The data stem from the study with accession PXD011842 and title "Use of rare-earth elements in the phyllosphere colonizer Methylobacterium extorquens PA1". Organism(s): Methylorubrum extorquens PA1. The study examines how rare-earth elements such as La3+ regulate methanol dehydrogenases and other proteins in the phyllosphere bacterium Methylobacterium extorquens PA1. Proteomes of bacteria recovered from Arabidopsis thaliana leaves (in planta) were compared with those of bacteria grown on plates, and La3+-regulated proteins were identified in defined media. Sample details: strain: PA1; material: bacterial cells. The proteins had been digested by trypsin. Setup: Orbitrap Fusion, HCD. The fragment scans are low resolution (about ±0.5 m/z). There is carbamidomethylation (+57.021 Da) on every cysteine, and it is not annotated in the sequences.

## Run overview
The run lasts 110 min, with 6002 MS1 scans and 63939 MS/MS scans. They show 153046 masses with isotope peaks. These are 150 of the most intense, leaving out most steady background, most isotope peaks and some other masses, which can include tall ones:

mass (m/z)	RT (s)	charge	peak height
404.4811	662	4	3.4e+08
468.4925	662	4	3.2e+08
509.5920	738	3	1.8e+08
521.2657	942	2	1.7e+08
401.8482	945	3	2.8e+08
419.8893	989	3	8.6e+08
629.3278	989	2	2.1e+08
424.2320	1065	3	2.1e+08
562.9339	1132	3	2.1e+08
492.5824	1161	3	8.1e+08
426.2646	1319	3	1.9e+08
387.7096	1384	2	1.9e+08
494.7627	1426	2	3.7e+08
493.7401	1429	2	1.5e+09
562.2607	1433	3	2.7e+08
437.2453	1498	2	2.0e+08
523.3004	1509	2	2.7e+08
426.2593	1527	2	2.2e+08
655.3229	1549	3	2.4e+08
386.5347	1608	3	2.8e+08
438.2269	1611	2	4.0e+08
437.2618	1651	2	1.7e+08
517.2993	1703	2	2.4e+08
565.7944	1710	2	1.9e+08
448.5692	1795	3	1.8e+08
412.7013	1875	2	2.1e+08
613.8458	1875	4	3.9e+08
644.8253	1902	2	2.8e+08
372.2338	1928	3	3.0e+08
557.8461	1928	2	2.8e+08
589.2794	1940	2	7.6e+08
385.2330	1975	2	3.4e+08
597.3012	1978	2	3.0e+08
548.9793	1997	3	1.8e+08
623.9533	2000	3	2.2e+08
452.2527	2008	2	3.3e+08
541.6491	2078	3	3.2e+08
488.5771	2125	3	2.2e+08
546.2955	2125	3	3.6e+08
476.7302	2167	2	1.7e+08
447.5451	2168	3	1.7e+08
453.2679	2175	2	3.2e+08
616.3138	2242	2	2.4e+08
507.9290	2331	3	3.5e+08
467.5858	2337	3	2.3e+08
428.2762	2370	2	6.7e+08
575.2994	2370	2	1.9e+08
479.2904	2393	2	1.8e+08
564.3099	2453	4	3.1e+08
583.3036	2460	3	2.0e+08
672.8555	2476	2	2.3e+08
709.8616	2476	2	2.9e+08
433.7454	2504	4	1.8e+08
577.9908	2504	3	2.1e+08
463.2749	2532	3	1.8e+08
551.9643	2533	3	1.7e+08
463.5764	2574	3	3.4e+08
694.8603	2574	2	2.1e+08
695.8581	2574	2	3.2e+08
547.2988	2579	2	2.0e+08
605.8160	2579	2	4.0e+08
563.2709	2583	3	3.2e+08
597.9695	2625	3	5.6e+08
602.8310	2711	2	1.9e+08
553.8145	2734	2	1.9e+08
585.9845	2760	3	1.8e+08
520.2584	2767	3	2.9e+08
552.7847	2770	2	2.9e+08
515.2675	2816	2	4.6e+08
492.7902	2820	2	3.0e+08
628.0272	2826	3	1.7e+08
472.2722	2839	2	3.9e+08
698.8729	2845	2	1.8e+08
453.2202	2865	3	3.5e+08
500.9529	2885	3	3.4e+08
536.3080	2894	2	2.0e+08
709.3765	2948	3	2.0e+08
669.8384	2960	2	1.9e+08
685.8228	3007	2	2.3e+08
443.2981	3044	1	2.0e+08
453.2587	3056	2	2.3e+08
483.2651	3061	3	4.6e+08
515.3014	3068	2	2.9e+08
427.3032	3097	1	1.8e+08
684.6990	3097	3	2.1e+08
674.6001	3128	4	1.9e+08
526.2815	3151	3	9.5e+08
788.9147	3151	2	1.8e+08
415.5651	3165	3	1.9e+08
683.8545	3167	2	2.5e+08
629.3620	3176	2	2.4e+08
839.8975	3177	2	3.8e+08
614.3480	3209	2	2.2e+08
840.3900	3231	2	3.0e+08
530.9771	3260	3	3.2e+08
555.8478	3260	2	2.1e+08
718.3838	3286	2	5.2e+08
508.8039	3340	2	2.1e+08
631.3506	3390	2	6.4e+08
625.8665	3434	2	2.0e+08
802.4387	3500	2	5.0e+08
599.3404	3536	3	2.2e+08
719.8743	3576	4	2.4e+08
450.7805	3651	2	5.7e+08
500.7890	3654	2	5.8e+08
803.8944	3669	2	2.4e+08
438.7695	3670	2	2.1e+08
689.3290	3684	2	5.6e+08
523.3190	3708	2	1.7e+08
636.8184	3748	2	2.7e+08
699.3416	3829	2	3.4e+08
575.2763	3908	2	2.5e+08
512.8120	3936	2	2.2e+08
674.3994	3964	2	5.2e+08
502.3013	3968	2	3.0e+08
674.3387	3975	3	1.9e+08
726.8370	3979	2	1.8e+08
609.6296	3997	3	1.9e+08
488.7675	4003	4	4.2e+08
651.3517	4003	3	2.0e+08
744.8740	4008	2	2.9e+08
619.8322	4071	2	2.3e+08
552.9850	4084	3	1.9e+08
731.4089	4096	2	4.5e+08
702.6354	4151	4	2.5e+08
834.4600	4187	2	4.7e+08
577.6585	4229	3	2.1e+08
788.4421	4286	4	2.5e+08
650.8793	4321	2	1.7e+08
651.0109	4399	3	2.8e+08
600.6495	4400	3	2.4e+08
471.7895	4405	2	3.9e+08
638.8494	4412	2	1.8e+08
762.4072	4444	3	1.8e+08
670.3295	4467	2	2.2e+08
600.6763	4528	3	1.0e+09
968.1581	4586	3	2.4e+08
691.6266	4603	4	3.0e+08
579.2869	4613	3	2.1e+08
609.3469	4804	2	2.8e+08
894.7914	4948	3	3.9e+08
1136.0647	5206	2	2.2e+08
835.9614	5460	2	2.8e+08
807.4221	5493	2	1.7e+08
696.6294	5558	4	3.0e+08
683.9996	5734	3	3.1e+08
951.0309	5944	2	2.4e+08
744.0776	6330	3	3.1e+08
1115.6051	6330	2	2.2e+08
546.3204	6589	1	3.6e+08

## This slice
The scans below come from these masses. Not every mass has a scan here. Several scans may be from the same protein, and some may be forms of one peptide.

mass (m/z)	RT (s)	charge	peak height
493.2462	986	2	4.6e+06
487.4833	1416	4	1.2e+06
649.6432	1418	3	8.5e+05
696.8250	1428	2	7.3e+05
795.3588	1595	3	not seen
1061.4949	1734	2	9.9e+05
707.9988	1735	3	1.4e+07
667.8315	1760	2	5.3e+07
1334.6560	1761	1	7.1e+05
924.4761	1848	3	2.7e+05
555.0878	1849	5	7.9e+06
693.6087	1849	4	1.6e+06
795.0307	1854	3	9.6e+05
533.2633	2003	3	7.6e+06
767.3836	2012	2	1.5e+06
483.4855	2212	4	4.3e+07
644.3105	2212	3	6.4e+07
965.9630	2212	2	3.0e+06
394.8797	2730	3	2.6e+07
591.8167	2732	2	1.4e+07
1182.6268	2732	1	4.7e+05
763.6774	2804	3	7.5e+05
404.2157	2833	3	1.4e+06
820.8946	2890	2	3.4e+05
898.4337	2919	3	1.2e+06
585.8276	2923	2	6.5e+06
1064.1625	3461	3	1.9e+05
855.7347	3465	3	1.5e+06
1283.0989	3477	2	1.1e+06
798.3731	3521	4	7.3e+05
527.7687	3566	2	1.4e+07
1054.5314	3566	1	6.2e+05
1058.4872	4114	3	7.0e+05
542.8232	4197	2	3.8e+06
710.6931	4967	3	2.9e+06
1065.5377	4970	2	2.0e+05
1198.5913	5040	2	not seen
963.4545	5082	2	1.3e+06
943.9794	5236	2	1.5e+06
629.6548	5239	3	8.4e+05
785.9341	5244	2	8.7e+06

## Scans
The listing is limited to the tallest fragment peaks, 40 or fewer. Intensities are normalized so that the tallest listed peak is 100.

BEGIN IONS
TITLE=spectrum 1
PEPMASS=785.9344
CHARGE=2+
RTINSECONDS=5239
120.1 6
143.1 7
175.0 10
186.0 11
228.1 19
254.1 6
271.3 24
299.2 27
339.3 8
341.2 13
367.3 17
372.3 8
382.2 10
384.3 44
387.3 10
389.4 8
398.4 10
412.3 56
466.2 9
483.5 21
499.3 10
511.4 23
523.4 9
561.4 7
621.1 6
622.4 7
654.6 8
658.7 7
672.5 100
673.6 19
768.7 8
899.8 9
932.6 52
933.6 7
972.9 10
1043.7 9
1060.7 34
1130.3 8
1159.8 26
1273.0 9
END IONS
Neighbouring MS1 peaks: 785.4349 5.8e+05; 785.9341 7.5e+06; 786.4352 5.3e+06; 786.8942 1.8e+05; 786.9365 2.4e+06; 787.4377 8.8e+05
Fragment assignments: {"120.1": "immonium F", "175.0": "y1", "186.0": "b3", "271.3": "a4", "299.2": "b4", "384.3": "a5 or y7-H2O++", "387.3": "y3", "412.3": "b5", "483.5": "a6", "511.4": "b6", "622.4": "b7-NH3", "654.6": "y6-H2O", "672.5": "y6", "673.6": "y6 isotope", "899.8": "b9", "932.6": "y8", "933.6": "y8 isotope", "1043.7": "y9-NH3", "1060.7": "y9", "1159.8": "y10", "1273.0": "y11"}
Matches:
- AGGLLVQFLPTSPDR | 0.99

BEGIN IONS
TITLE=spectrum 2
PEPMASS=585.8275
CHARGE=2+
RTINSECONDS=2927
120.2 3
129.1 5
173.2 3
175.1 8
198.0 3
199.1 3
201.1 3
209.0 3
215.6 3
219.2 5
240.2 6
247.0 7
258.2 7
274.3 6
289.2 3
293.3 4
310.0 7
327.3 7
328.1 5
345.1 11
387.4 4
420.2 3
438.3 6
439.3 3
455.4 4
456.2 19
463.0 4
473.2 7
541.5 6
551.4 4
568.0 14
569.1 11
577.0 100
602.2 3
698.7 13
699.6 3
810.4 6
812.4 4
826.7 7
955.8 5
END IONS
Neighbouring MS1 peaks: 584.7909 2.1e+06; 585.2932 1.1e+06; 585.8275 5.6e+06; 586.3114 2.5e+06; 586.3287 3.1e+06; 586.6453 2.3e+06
Fragment assignments: {"175.1": "y1", "198.0": "b2-H2O", "274.3": "y2", "293.3": "y5++", "327.3": "b3-H2O", "345.1": "b3", "387.4": "y3", "455.4": "b4-H2O", "456.2": "b4-NH3", "473.2": "b4", "577.0": "precursor-H2O++", "698.7": "y6", "699.6": "y6 isotope", "826.7": "y7"}
Matches:
- QSEQIPTLVR | 0.99

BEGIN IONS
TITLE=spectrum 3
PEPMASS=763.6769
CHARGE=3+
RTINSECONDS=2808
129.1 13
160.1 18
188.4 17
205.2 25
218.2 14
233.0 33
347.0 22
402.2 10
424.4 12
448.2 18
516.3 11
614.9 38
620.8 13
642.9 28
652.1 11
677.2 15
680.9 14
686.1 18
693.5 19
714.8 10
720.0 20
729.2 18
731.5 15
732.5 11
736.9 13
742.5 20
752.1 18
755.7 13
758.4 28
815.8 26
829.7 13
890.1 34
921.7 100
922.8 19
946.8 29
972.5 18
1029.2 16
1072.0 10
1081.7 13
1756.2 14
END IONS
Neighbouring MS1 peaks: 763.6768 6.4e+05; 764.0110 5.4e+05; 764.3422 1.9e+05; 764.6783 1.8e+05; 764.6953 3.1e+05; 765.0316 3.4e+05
Fragment assignments: {"129.1": "y1-H2O", "205.2": "a2", "233.0": "b2", "347.0": "b3 or y3", "448.2": "b4", "614.9": "y15+++", "620.8": "y10++", "720.0": "y18+++", "815.8": "y13++", "890.1": "b15-NH3++", "921.7": "y15++", "1029.2": "y17++", "1072.0": "b18++"}
Matches:
- MTNTPNYEVPTEM(+15.99)RDFAEK | 0.90

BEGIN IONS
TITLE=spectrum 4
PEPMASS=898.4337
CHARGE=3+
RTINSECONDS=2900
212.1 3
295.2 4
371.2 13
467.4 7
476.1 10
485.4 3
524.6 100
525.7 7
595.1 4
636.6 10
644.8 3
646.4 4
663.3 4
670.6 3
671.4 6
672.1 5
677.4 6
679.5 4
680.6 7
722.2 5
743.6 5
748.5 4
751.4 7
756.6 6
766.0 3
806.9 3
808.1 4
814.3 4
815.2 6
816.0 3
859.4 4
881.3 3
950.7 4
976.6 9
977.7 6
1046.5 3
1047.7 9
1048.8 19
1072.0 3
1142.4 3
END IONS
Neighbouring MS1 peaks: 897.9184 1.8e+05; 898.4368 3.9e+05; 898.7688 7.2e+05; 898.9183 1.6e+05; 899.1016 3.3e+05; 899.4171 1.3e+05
Fragment assignments: {"371.2": "y3 or b4-NH3", "476.1": "y9++", "485.4": "b5-H2O", "524.6": "y10++", "679.5": "y6-H2O", "950.7": "y9", "976.6": "b9", "977.7": "b9 isotope", "1047.7": "y10 or b21++"}
Matches:
- KGMADDETQPNTATSVPPVGPNDPVR | 0.60

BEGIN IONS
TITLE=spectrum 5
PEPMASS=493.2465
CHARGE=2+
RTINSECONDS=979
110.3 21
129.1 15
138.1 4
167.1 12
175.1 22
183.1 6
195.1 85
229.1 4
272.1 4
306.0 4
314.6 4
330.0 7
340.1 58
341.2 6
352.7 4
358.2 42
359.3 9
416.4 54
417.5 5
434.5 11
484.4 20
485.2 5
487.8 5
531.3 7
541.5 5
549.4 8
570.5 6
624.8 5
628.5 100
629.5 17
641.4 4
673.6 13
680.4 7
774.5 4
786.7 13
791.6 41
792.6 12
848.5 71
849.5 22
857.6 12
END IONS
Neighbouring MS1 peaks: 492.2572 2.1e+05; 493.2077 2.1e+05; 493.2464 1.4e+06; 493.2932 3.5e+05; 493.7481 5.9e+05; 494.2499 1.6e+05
Fragment assignments: {"167.1": "a2", "175.1": "y1", "195.1": "b2", "229.1": "y2-NH3", "340.1": "b3-H2O", "358.2": "b3", "359.3": "b3 isotope", "416.4": "y4", "417.5": "y4 isotope", "484.4": "precursor-H2O++", "531.3": "y5", "570.5": "b5", "628.5": "y6", "629.5": "y6 isotope", "641.4": "b6", "774.5": "y7-NH3", "791.6": "y7", "792.6": "y7 isotope", "848.5": "y8", "849.5": "y8 isotope"}
Matches:
- HGYPDAVAR | 0.99

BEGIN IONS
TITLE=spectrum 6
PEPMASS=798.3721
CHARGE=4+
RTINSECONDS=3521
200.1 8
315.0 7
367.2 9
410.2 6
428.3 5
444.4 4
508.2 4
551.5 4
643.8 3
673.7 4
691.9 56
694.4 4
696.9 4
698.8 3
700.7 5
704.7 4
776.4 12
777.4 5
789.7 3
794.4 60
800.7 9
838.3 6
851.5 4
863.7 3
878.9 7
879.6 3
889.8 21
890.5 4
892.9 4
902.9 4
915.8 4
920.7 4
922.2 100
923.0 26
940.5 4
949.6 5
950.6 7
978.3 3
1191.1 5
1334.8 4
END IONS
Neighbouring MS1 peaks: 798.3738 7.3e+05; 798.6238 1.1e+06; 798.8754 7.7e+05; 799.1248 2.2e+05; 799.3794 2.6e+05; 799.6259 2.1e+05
Fragment assignments: {"200.1": "b2", "315.0": "b3", "367.2": "y6++", "410.2": "b4-H2O", "428.3": "b4", "508.2": "b5-NH3", "696.9": "y12++", "794.4": "b8", "889.8": "y25+++", "922.2": "y26+++"}
Matches:
- QADLPPGDAPEGHEILTGGTRDDDAWTEAR | 0.90

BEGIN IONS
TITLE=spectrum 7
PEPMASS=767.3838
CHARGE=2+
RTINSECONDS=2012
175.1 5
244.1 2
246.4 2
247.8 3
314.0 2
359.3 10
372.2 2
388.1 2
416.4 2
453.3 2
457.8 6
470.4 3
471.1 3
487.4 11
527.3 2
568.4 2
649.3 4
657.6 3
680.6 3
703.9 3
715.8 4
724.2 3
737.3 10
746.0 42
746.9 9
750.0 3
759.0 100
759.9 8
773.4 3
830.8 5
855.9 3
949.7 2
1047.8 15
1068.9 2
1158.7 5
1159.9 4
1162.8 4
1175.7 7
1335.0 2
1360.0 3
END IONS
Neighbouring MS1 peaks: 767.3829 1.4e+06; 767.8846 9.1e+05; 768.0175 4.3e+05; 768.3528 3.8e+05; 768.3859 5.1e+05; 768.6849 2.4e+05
Fragment assignments: {"175.1": "y1", "246.4": "y2", "359.3": "y3", "372.2": "b3", "470.4": "b4-NH3", "487.4": "b4", "1047.8": "y10", "1158.7": "b11-NH3", "1159.9": "b11-NH3 isotope", "1162.8": "y11", "1175.7": "b11", "1335.0": "y13", "1360.0": "b13"}
Matches:
- (+43.01)-RTADTVQGSTDLAR | 0.40

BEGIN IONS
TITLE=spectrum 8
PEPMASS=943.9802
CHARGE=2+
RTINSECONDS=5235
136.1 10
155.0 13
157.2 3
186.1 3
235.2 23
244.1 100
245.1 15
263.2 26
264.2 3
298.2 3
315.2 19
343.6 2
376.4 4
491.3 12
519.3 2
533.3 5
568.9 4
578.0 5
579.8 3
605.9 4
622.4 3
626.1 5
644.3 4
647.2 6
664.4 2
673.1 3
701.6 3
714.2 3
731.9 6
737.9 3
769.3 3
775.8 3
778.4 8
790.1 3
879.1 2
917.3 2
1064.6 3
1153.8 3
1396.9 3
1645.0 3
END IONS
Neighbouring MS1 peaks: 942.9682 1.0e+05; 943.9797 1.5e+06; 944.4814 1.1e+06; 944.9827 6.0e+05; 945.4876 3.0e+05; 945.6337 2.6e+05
Fragment assignments: {"235.2": "a2", "244.1": "y3", "263.2": "b2", "298.2": "y4-NH3", "315.2": "y4", "376.4": "b3", "491.3": "b4", "605.9": "y12-H2O++", "644.3": "b11++", "778.4": "b14-NH3++ or b14-H2O++"}
Matches:
- YVLDPAEVERDIATAPGA | 0.90

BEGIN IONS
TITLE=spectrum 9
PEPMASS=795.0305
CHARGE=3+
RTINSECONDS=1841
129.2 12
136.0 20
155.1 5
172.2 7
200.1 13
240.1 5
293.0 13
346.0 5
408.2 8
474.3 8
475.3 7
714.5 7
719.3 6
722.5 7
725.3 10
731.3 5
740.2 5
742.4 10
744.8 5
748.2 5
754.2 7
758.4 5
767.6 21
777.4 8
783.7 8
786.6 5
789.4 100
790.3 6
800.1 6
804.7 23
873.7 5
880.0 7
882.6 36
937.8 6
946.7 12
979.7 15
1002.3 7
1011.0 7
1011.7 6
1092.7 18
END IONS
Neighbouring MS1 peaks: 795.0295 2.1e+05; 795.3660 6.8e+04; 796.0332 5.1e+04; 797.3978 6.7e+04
Fragment assignments: {"136.0": "immonium Y", "172.2": "a2", "200.1": "b2", "408.2": "y4", "474.3": "b4-H2O", "722.5": "y7", "758.4": "b7-H2O", "789.4": "precursor-H2O+++", "804.7": "y15++", "880.0": "b16-H2O++", "882.6": "y17++", "946.7": "y18++", "979.7": "b18-H2O++", "1011.0": "y19++", "1092.7": "y20++"}
Matches:
- QAYEQGVETARENANDAQKSSS | 0.90

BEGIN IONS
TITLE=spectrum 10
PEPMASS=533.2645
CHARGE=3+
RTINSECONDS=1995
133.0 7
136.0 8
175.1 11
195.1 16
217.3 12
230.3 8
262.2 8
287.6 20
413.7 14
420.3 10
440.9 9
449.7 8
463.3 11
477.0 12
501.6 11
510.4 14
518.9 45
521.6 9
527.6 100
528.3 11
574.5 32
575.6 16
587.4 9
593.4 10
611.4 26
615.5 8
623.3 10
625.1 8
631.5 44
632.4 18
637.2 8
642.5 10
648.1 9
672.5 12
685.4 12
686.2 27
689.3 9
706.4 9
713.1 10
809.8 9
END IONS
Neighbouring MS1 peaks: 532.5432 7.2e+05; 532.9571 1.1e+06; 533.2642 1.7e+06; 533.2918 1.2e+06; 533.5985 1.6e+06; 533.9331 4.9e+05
Fragment assignments: {"175.1": "y1", "195.1": "b2", "230.3": "y4-H2O++", "262.2": "y2", "420.3": "b8++", "510.4": "b5", "527.6": "precursor-H2O+++", "574.5": "y5", "575.6": "y5 isotope", "593.4": "b6-H2O", "611.4": "b6", "631.5": "y6", "632.4": "y6 isotope", "706.4": "b7-H2O"}
Matches:
- GHLAMTIDQGPSQSR | 0.99

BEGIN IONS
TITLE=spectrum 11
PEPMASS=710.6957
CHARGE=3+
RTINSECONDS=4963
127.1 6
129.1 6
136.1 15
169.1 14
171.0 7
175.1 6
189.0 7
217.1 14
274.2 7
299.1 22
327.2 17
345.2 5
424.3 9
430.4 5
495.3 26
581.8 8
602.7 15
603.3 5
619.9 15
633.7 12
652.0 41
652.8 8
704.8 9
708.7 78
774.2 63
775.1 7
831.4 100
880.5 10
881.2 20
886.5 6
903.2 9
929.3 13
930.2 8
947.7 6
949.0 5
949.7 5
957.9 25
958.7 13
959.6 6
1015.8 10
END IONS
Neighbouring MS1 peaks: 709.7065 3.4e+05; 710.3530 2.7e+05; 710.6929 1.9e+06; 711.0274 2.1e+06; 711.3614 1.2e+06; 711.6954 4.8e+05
Fragment assignments: {"175.1": "y1", "189.0": "a2", "217.1": "b2", "430.4": "y3", "495.3": "y8++", "602.7": "y10++", "619.9": "y16+++", "652.0": "y11++", "704.8": "precursor-H2O+++", "708.7": "y12++", "774.2": "y13++", "831.4": "y14++", "880.5": "y15++", "929.3": "y16++ or b17++", "957.9": "y17++"}
Matches:
- TDGPVNMLVVDFEAPDRVR | 0.99

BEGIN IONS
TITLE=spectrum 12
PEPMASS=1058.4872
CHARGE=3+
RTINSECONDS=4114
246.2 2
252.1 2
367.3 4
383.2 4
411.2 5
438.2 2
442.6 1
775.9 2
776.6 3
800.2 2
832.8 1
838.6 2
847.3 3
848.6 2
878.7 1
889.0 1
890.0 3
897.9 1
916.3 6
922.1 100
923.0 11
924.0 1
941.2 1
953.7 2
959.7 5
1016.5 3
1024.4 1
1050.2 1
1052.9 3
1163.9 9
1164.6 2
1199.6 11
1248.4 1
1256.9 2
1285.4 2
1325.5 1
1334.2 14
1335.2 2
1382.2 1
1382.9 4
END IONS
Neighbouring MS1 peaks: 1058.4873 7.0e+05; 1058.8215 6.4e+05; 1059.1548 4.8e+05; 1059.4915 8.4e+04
Against scan 6, the neutral mass is about 17.02 Da lighter. Shared peaks include scan 6's y6++ and y26+++. Moved by the same mass: that scan's b4 to 411.2.
Fragment assignments: {"367.3": "y6++", "383.2": "a4", "411.2": "b4", "922.1": "y26+++", "959.7": "y27+++", "1163.9": "y21++ or b23++", "1285.4": "y24++"}
Matches:
- (-17.03)-QADLPPGDAPEGHEILTGGTRDDDAWTEAR | 0.90

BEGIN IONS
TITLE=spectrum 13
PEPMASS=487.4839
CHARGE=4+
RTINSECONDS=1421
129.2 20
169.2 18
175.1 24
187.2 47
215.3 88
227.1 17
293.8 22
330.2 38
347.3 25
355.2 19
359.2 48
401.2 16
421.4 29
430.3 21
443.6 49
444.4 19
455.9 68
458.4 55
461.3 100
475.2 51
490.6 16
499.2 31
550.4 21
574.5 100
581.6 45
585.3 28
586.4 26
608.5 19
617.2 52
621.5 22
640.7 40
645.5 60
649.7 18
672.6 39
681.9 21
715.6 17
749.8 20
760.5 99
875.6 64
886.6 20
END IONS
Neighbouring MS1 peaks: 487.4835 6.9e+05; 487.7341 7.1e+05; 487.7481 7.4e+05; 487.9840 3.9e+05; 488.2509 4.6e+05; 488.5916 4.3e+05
Fragment assignments: {"227.1": "b2-NH3", "293.8": "b5++", "359.2": "b3", "421.4": "y3", "430.3": "a4", "458.4": "b4", "550.4": "y4", "581.6": "y9++", "617.2": "y10++", "621.5": "y5", "715.6": "b6", "886.6": "y7"}
Matches:
- SRDVQEAM(+15.99)QHQAEFVR | 0.99

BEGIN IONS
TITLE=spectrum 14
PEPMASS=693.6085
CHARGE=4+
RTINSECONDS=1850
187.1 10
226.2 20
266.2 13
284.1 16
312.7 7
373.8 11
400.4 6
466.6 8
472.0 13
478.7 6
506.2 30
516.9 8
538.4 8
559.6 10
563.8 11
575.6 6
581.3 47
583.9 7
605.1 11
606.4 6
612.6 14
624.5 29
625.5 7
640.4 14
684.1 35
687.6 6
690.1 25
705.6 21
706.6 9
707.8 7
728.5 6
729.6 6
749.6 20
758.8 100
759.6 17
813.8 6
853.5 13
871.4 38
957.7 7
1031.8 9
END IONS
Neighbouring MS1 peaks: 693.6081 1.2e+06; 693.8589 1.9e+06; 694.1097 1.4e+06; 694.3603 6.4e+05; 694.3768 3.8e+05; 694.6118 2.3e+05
Fragment assignments: {"266.2": "y2-H2O", "284.1": "y2 or a3", "506.2": "y14+++", "581.3": "y16+++", "605.1": "y17+++", "624.5": "y6", "625.5": "y6 isotope", "684.1": "b20+++", "687.6": "b7-H2O", "690.1": "y20+++", "705.6": "b7", "706.6": "b7 isotope", "758.8": "y14++", "813.8": "y15-H2O++", "853.5": "y25+++", "871.4": "y16++", "957.7": "y9", "1031.8": "b11"}
Matches:
- TLPHQGAPGTAPQPPHVQPHVPAGDHK | 0.90

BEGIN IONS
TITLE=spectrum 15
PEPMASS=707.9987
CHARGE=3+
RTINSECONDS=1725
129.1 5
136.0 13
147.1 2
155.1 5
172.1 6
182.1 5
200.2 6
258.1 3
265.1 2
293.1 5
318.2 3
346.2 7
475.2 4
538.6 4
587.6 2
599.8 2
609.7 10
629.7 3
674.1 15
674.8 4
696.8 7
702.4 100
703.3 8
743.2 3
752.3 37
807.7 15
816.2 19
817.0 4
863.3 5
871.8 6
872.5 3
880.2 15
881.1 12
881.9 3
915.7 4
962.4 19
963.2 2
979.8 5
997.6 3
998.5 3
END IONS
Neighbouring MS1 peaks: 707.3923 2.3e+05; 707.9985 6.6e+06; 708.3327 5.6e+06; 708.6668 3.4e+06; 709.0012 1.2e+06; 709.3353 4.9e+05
Relative to scan 9, the neutral mass is about 261.10 Da lighter. Shared peaks include scan 9's b2. Moved by the same mass, divided by the ion's charge: scan 9's y4 to 147.1 (y1 here), y15++ to 674.1 (y12++ here), y17++ to 752.3 (y14++ here), y18++ to 816.2 (y15++ here), y20++ to 962.4 (y17++ here).
Fragment assignments: {"129.1": "y1-H2O", "136.0": "immonium Y", "147.1": "y1", "172.1": "a2", "200.2": "b2", "258.1": "y2-NH3", "475.2": "b4-NH3", "609.7": "y11++", "674.1": "y12++", "702.4": "precursor-H2O+++", "752.3": "y14++", "816.2": "y15++", "880.2": "y16++ or b16-H2O++", "962.4": "y17++", "997.6": "y18++"}
Matches:
- QAYEQGVETARENANDAQK | 0.99

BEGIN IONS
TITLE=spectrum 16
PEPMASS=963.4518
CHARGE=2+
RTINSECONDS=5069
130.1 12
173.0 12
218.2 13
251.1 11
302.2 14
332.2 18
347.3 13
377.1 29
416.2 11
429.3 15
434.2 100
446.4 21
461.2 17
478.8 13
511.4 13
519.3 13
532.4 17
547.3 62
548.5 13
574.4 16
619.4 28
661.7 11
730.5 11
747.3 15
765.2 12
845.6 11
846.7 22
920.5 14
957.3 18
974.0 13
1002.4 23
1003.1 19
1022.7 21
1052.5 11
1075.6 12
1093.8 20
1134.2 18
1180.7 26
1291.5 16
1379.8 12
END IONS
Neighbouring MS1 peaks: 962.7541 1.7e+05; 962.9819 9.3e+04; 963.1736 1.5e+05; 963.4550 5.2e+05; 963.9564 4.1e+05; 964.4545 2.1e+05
Fragment assignments: {"130.1": "y1-NH3", "173.0": "b1", "218.2": "y2", "302.2": "b2-H2O", "332.2": "y3", "377.1": "b3", "416.2": "b4-H2O", "434.2": "b4", "461.2": "y4", "519.3": "a5", "532.4": "y5", "547.3": "b5", "548.5": "b5 isotope", "619.4": "y6", "730.5": "y7-NH3", "747.3": "y7", "1022.7": "y9", "1075.6": "y10-H2O", "1093.8": "y10", "1180.7": "y11", "1379.8": "y13"}
Matches:
- (+43.01)-EFGGLAQSAFQQSAENAK | 0.90

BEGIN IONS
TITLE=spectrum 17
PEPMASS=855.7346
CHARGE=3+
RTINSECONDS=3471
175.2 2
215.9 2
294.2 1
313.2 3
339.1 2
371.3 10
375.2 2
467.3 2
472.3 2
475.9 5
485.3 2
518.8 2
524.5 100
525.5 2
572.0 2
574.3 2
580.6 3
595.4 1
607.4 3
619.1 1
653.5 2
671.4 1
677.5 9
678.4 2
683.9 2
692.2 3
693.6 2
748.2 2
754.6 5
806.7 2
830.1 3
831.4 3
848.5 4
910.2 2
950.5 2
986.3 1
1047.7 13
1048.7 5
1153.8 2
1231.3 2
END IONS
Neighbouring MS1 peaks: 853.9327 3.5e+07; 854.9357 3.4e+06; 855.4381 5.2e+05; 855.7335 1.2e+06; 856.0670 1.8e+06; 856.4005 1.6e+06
Fragment assignments: {"175.2": "y1", "371.3": "y3", "375.2": "b4", "472.3": "b5-H2O", "475.9": "y9++", "524.5": "y10++", "607.4": "b12-H2O++", "692.2": "a7", "831.4": "b8-NH3", "950.5": "y9", "1047.7": "y10", "1048.7": "y10 isotope"}
Matches:
- GMADDETQPNTATSVPPVGPNDPVR | 0.90

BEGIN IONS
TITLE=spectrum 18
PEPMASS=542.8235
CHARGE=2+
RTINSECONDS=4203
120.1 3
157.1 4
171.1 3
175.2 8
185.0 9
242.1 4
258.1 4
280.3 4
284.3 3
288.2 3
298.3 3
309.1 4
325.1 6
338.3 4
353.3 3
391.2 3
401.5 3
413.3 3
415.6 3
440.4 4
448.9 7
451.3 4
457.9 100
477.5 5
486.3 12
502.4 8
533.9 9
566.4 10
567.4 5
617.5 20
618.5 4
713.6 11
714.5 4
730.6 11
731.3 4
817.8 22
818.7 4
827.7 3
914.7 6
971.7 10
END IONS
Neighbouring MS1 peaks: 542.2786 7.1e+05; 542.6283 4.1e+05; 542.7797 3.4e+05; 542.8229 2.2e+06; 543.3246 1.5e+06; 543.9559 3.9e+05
Fragment assignments: {"157.1": "y1-H2O", "171.1": "b2", "175.2": "y1", "288.2": "y2", "401.5": "y3", "440.4": "a5", "457.9": "y8++", "486.3": "y9++", "502.4": "y4", "533.9": "precursor-H2O++", "566.4": "b6-NH3", "567.4": "b6-NH3 isotope", "617.5": "y5", "618.5": "y5 isotope", "713.6": "y6-NH3", "714.5": "y6-NH3 isotope", "730.6": "y6", "817.8": "y7", "818.7": "y7 isotope", "914.7": "y8", "971.7": "y9"}
Matches:
- LGPSIDTILR | 0.99

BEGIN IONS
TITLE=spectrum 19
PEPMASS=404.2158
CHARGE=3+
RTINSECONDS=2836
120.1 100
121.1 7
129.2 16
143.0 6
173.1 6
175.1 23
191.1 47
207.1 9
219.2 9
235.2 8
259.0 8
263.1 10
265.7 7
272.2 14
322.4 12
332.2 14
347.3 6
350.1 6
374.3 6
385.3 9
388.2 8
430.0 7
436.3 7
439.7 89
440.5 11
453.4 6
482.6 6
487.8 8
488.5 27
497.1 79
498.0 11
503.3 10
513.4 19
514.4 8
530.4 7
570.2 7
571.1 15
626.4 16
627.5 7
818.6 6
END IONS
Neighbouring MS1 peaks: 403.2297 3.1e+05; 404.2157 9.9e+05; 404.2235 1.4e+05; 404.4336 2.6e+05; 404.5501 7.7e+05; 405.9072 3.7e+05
Fragment assignments: {"120.1": "immonium F", "175.1": "y1", "191.1": "a2", "219.2": "b2", "265.7": "y5++", "322.4": "y6++", "332.2": "b6-H2O++", "385.3": "y3-NH3", "439.7": "y8++", "487.8": "y9-H2O++", "497.1": "y9++", "530.4": "y5", "570.2": "y10++", "626.4": "y6-NH3", "627.5": "y6-NH3 isotope"}
Matches:
- AFDSFIGAARR | 0.99

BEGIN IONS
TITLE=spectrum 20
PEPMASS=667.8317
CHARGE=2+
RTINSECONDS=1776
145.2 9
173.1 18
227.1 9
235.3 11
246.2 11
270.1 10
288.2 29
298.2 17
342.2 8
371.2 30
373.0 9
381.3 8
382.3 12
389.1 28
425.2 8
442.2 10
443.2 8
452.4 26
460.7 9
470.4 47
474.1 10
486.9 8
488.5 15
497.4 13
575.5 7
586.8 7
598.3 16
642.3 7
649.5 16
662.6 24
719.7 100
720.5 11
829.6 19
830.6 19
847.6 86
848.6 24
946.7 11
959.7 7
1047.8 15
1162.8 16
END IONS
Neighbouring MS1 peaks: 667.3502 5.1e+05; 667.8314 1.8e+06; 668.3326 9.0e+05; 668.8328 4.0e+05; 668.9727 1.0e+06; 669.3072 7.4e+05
Fragment assignments: {"145.2": "a2", "173.1": "b2", "246.2": "y2", "288.2": "b3", "342.2": "y3-NH3", "371.2": "b4-H2O", "389.1": "b4", "470.4": "b5-H2O", "474.1": "y9++", "488.5": "b5", "575.5": "y5", "598.3": "b6-H2O", "662.6": "y6", "719.7": "y7", "720.5": "y7 isotope", "829.6": "y8-H2O", "847.6": "y8", "848.6": "y8 isotope", "946.7": "y9", "959.7": "b10-NH3", "1047.8": "y10", "1162.8": "y11"}
Matches:
- TADTVQGSTDLAR | 0.99

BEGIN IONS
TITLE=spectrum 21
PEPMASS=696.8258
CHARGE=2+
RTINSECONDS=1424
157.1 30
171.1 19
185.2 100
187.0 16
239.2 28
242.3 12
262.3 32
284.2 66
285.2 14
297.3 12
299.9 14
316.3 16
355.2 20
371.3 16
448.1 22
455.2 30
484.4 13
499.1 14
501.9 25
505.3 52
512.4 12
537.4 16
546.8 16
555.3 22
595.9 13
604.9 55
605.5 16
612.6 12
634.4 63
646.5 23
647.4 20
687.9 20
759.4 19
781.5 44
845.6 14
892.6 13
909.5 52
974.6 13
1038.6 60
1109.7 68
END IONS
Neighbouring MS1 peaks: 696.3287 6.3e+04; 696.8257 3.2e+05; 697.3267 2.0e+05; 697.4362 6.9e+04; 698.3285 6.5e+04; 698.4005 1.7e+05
Fragment assignments: {"157.1": "a2 or y1-H2O", "185.2": "b2", "262.3": "y2", "284.2": "b3", "355.2": "b4", "448.1": "y4", "455.2": "y8++", "484.4": "b5", "505.3": "y5", "555.3": "y10++", "604.9": "y11++", "612.6": "b6", "634.4": "y6", "687.9": "precursor-H2O++", "759.4": "b7", "781.5": "y7", "909.5": "y8", "1038.6": "y9", "1109.7": "y10"}
Matches:
- LAVAEQM(+15.99)EGGESR | 0.99

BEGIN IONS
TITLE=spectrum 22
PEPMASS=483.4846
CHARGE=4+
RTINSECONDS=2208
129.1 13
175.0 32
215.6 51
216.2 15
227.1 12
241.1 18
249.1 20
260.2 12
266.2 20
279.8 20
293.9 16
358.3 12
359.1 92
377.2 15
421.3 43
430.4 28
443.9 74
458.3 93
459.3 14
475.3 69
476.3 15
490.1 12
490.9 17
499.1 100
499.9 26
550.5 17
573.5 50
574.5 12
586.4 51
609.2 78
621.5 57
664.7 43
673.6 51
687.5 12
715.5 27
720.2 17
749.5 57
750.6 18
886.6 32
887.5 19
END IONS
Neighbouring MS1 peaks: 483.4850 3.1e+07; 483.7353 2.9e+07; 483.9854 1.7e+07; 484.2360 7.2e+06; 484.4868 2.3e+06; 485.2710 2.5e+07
Compared with scan 13, the neutral mass is about 16.00 Da lighter. Shared peaks include that scan's b3, b4, b5++, b6, y3, y4, y5 and y7. Shifted by that mass, divided by the ion's charge: scan 13's y9++ to 573.5, y10++ to 609.2.
Fragment assignments: {"216.2": "a2", "227.1": "b2-NH3", "293.9": "b5++", "358.3": "b6++", "359.1": "b3", "421.3": "y3", "430.4": "a4", "443.9": "y7++", "458.3": "b4", "550.5": "y4", "573.5": "y9++", "586.4": "b5", "609.2": "y10++", "621.5": "y5", "673.6": "y11++", "687.5": "a6", "715.5": "b6", "749.5": "y6", "750.6": "y6 isotope", "886.6": "y7", "887.5": "y7 isotope"}
Matches:
- SRDVQEAMQHQAEFVR | 0.99

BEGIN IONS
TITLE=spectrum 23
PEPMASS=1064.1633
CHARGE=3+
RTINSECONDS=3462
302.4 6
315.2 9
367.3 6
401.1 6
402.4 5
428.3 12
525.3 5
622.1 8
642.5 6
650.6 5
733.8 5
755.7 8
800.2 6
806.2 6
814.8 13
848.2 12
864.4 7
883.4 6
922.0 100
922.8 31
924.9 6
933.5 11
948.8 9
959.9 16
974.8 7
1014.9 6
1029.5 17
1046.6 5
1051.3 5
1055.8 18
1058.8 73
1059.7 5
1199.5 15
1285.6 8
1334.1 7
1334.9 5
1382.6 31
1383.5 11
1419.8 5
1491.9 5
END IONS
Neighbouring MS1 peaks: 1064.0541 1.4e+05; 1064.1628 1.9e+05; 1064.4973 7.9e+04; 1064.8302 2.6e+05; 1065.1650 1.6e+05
The same neutral mass as scan 6, in a different charge state. Shared peaks include that scan's b3, b4, y6++ and y26+++.
Fragment assignments: {"315.2": "b3", "367.3": "y6++", "428.3": "b4", "525.3": "b5", "622.1": "b6", "848.2": "y7", "922.0": "y26+++", "933.5": "b27-H2O+++", "959.9": "y27+++", "1199.5": "y22++", "1285.6": "b13", "1334.1": "y25++", "1382.6": "y26++"}
Matches:
- QADLPPGDAPEGHEILTGGTRDDDAWTEAR | 0.90

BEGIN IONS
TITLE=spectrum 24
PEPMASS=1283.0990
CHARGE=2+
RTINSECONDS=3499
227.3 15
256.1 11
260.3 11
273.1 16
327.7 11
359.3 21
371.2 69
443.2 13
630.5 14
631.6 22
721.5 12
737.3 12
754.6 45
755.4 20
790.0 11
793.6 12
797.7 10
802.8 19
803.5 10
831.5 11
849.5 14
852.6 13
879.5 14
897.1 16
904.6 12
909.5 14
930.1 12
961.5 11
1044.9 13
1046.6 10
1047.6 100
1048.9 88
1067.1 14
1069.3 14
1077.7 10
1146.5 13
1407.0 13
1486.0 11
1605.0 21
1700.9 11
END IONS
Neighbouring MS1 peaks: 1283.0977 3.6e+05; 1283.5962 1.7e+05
Fragment assignments: {"256.1": "y2-H2O", "260.3": "b3", "371.2": "y3", "737.3": "y7-NH3", "754.6": "y7", "1047.6": "y10", "1146.5": "y11", "1700.9": "y17-NH3"}
Matches:
- GMADDETQPNTATSVPPVGPNDPVR | 0.60

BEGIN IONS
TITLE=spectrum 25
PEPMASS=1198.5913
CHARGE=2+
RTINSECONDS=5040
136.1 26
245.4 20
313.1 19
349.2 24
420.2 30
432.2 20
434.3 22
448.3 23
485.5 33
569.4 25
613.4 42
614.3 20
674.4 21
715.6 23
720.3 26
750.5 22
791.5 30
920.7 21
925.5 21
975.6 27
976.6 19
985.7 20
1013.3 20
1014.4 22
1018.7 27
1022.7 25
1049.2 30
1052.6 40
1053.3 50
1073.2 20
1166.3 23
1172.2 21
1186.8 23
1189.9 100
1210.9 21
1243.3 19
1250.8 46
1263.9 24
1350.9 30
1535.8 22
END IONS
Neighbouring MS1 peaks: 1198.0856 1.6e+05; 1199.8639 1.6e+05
Fragment assignments: {"349.2": "b3", "448.3": "b4", "485.5": "y3", "613.4": "y4", "614.3": "y4 isotope", "750.5": "y5", "1052.6": "y19++", "1263.9": "y10", "1350.9": "y11", "1535.8": "y13"}
Matches:
- YQGVVALEGQSLEEAAHQYFR picked at isotope +1 | 0.90

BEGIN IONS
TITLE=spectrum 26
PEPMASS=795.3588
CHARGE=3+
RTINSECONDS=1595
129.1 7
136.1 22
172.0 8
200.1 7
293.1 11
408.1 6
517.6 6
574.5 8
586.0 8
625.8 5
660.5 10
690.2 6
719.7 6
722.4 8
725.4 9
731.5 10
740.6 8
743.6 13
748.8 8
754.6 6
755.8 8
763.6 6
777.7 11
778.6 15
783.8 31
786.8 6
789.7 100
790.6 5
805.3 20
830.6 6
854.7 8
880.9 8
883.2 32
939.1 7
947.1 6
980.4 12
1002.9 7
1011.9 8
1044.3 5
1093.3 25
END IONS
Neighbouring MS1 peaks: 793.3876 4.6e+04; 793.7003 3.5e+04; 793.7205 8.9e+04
Fragment assignments: {"136.1": "immonium Y", "172.0": "a2", "200.1": "b2", "408.1": "y4", "690.2": "y13++", "722.4": "y7", "731.5": "b20+++ or y14-H2O++", "740.6": "y14++", "789.7": "precursor-H2O+++", "805.3": "y15++", "854.7": "y16++", "883.2": "y17++", "947.1": "y18++", "980.4": "b18-NH3++ or b18-H2O++", "1011.9": "y19++", "1093.3": "y20++"}
Matches:
- QAYEQGVETARENAN(+0.98)DAQKSSS | 0.50
- QAYEQGVETAREN(+0.98)ANDAQKSSS | 0.35
Too few site-determining ions to place the modification firmly.

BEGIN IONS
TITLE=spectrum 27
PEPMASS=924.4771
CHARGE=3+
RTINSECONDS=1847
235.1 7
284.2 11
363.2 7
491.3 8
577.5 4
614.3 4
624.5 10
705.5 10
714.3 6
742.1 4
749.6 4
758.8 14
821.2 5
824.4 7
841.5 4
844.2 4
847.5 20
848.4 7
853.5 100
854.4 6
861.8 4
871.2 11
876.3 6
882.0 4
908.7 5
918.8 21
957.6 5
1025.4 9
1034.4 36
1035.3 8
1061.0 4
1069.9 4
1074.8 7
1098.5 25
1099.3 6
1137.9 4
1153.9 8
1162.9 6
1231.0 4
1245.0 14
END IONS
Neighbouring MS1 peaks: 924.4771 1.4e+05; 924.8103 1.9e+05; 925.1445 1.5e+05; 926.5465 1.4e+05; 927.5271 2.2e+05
Same neutral mass as scan 14, at another charge and at about the same time. Shared peaks include that scan's b7, y6, y9, y14++, y16++ and y25+++.
Fragment assignments: {"284.2": "y2", "577.5": "b5", "624.5": "y6", "705.5": "b7", "758.8": "y14++", "841.5": "b9-H2O", "844.2": "b17++", "847.5": "y25-H2O+++ or y25-NH3+++", "853.5": "y25+++", "871.2": "y16++", "918.8": "precursor-H2O+++", "957.6": "y9", "1025.4": "b20++ or y20-H2O++", "1034.4": "y20++", "1069.9": "y21++", "1074.8": "b21++", "1098.5": "y22++", "1231.0": "y24++", "1245.0": "b25++"}
Matches:
- TLPHQGAPGTAPQPPHVQPHVPAGDHK | 0.90

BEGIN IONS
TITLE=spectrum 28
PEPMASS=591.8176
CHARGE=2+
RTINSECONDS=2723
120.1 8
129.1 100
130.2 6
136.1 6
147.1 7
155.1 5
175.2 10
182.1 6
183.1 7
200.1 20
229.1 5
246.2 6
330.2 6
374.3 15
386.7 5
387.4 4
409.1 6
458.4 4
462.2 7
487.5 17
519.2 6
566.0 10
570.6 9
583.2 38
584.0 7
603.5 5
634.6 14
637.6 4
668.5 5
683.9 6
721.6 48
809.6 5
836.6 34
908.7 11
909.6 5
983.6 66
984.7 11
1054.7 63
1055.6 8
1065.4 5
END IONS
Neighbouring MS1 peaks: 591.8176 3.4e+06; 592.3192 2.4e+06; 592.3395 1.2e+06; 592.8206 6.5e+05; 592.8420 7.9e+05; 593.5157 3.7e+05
Fragment assignments: {"120.1": "immonium F", "175.2": "y1", "182.1": "b2-H2O", "200.1": "b2", "246.2": "y2", "330.2": "b3-NH3", "374.3": "y4", "462.2": "b4", "487.5": "y5", "583.2": "precursor-H2O++", "634.6": "y6", "668.5": "a6", "721.6": "y7", "809.6": "b7", "836.6": "y8", "983.6": "y9", "984.7": "y9 isotope", "1054.7": "y10", "1055.6": "y10 isotope"}
Matches:
- KAFDSFIGAAR | 0.99

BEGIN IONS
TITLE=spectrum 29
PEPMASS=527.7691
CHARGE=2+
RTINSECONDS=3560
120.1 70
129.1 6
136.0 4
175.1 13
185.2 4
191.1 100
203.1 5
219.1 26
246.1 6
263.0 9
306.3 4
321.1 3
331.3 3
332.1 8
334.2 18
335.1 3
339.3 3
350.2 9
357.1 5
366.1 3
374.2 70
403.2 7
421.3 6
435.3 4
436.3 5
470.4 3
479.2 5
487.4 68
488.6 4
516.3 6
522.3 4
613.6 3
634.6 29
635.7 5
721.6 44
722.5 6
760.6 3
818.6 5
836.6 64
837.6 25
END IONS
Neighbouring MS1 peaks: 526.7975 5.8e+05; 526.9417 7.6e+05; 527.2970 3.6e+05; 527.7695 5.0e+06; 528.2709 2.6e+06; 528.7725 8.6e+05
Compared with scan 28, the neutral mass is about 128.10 Da lighter. The peaks in common include scan 28's y1, y2, y4, y5, y6, y7 and y8. Moved by the same mass: that scan's b4 to 334.2 (b3 here).
Fragment assignments: {"120.1": "immonium F", "175.1": "y1", "191.1": "a2", "219.1": "b2", "246.1": "y2", "306.3": "a3", "334.2": "b3", "374.2": "y4", "403.2": "b4-H2O", "421.3": "b4", "470.4": "y5-NH3", "487.4": "y5", "488.6": "y5 isotope", "634.6": "y6", "635.7": "y6 isotope", "721.6": "y7", "722.5": "y7 isotope", "818.6": "y8-H2O", "836.6": "y8", "837.6": "y8 isotope"}
Matches:
- AFDSFIGAAR | 0.99

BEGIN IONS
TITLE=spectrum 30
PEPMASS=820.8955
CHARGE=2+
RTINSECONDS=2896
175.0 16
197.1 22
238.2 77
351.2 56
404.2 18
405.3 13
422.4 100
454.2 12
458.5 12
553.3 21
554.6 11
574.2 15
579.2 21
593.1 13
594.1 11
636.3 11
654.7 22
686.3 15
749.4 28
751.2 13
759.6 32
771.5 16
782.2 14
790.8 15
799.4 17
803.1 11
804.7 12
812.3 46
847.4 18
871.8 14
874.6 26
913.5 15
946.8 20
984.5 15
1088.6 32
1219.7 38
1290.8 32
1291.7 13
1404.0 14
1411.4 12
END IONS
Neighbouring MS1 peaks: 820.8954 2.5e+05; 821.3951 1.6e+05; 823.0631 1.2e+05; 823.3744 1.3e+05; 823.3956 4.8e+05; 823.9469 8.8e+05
Relative to scan 10, this peptide measures about 43.00 Da heavier. Shared peaks include scan 10's y1 and y5. Moved by the same mass: that scan's b2 to 238.2, b5 to 553.3.
Fragment assignments: {"175.0": "y1", "238.2": "b2", "351.2": "b3", "404.2": "b4-H2O", "422.4": "b4", "553.3": "b5", "574.2": "y5", "636.3": "b6-H2O", "749.4": "b7-H2O", "759.6": "y7", "812.3": "precursor-H2O++", "874.6": "y8", "1088.6": "y10", "1219.7": "y11", "1290.8": "y12", "1291.7": "y12 isotope", "1404.0": "y13"}
Matches:
- (+43.01)-GHLAMTIDQGPSQSR | 0.90

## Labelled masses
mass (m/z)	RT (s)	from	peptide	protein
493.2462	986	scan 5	HGYPDAVAR	Hsp33 family molecular chaperone (A0A1S1P5E0)
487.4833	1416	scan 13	SRDVQEAM(+15.99)QHQAEFVR	gap
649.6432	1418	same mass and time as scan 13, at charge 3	SRDVQEAM(+15.99)QHQAEFVR	gap
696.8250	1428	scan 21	LAVAEQM(+15.99)EGGESR	Hsp33 family molecular chaperone (A0A1S1P5E0)
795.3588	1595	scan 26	QAYEQGVETARENAN(+0.98)DAQKSSS (only a guess)	gap, if the peptide is right
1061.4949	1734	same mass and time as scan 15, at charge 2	QAYEQGVETARENANDAQK	gap
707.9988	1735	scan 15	QAYEQGVETARENANDAQK	gap
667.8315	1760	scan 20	TADTVQGSTDLAR	gap
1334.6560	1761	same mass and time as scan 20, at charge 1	TADTVQGSTDLAR	gap
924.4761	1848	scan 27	TLPHQGAPGTAPQPPHVQPHVPAGDHK	tatA
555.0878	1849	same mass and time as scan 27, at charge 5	TLPHQGAPGTAPQPPHVQPHVPAGDHK	tatA
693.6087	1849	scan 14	TLPHQGAPGTAPQPPHVQPHVPAGDHK	tatA
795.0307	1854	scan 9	QAYEQGVETARENANDAQKSSS	gap
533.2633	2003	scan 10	GHLAMTIDQGPSQSR	Hsp33 family molecular chaperone (A0A1S1P5E0)
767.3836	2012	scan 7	(+43.01)-RTADTVQGSTDLAR (only a guess)	gap, if the peptide is right
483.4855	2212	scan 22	SRDVQEAMQHQAEFVR	gap
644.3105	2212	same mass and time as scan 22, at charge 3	SRDVQEAMQHQAEFVR	gap
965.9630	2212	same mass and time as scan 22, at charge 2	SRDVQEAMQHQAEFVR	gap
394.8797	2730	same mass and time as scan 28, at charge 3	KAFDSFIGAAR	gap
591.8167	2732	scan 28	KAFDSFIGAAR	gap
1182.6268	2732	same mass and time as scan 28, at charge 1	KAFDSFIGAAR	gap
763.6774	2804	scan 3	MTNTPNYEVPTEM(+15.99)RDFAEK	gap
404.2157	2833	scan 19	AFDSFIGAARR	gap
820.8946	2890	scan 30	(+43.01)-GHLAMTIDQGPSQSR	Hsp33 family molecular chaperone (A0A1S1P5E0)
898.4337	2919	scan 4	KGMADDETQPNTATSVPPVGPNDPVR (uncertain)	tatA, if the peptide is right
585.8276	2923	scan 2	QSEQIPTLVR	Hsp33 family molecular chaperone (A0A1S1P5E0)
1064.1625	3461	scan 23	QADLPPGDAPEGHEILTGGTRDDDAWTEAR	Hsp33 family molecular chaperone (A0A1S1P5E0)
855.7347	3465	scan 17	GMADDETQPNTATSVPPVGPNDPVR	tatA
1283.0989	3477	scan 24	GMADDETQPNTATSVPPVGPNDPVR (uncertain)	tatA, if the peptide is right
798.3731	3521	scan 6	QADLPPGDAPEGHEILTGGTRDDDAWTEAR	Hsp33 family molecular chaperone (A0A1S1P5E0)
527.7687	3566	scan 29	AFDSFIGAAR	gap
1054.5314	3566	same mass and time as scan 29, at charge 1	AFDSFIGAAR	gap
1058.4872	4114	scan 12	(-17.03)-QADLPPGDAPEGHEILTGGTRDDDAWTEAR	Hsp33 family molecular chaperone (A0A1S1P5E0)
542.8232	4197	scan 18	LGPSIDTILR	Hsp33 family molecular chaperone (A0A1S1P5E0)
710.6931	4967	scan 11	TDGPVNMLVVDFEAPDRVR	Hsp33 family molecular chaperone (A0A1S1P5E0)
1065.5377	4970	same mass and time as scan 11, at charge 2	TDGPVNMLVVDFEAPDRVR	Hsp33 family molecular chaperone (A0A1S1P5E0)
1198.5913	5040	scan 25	YQGVVALEGQSLEEAAHQYFR picked at isotope +1	Hsp33 family molecular chaperone (A0A1S1P5E0)
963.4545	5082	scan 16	(+43.01)-EFGGLAQSAFQQSAENAK	gap
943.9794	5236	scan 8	YVLDPAEVERDIATAPGA	Hsp33 family molecular chaperone (A0A1S1P5E0)
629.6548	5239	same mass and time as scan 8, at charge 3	YVLDPAEVERDIATAPGA	Hsp33 family molecular chaperone (A0A1S1P5E0)
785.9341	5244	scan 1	AGGLLVQFLPTSPDR	Hsp33 family molecular chaperone (A0A1S1P5E0)

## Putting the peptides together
- Scans 1, 2, 5, 6, 8, 10, 11, 12, 18, 21, 23, 25 and 30: 10 peptides of Hsp33 family molecular chaperone (BK022_00675, A0A1S1P5E0, Methylorubrum extorquens). These scans cover residues 37-46, 48-56, 84-102, 128-186, 189-203, 206-235 and 318-335 of its 335 residues.
- Scans 3, 9, 13, 15, 16, 19, 20, 22, 28 and 29: 9 peptides of Granule-associated protein (gap, A0A1S1P557, Methylorubrum extorquens). These scans cover residues 1-19, 26-50, 81-96, 108-125 and 137-158 of its 158 residues. Scans 7 and 26 may belong here too.
- Scans 14, 17 and 27: 2 peptides of Sec-independent protein translocase protein TatA (tatA, A9W7L6, Methylorubrum extorquens). These scans cover residues 42-93 of its 95 residues. Scans 4 and 24 may belong here too.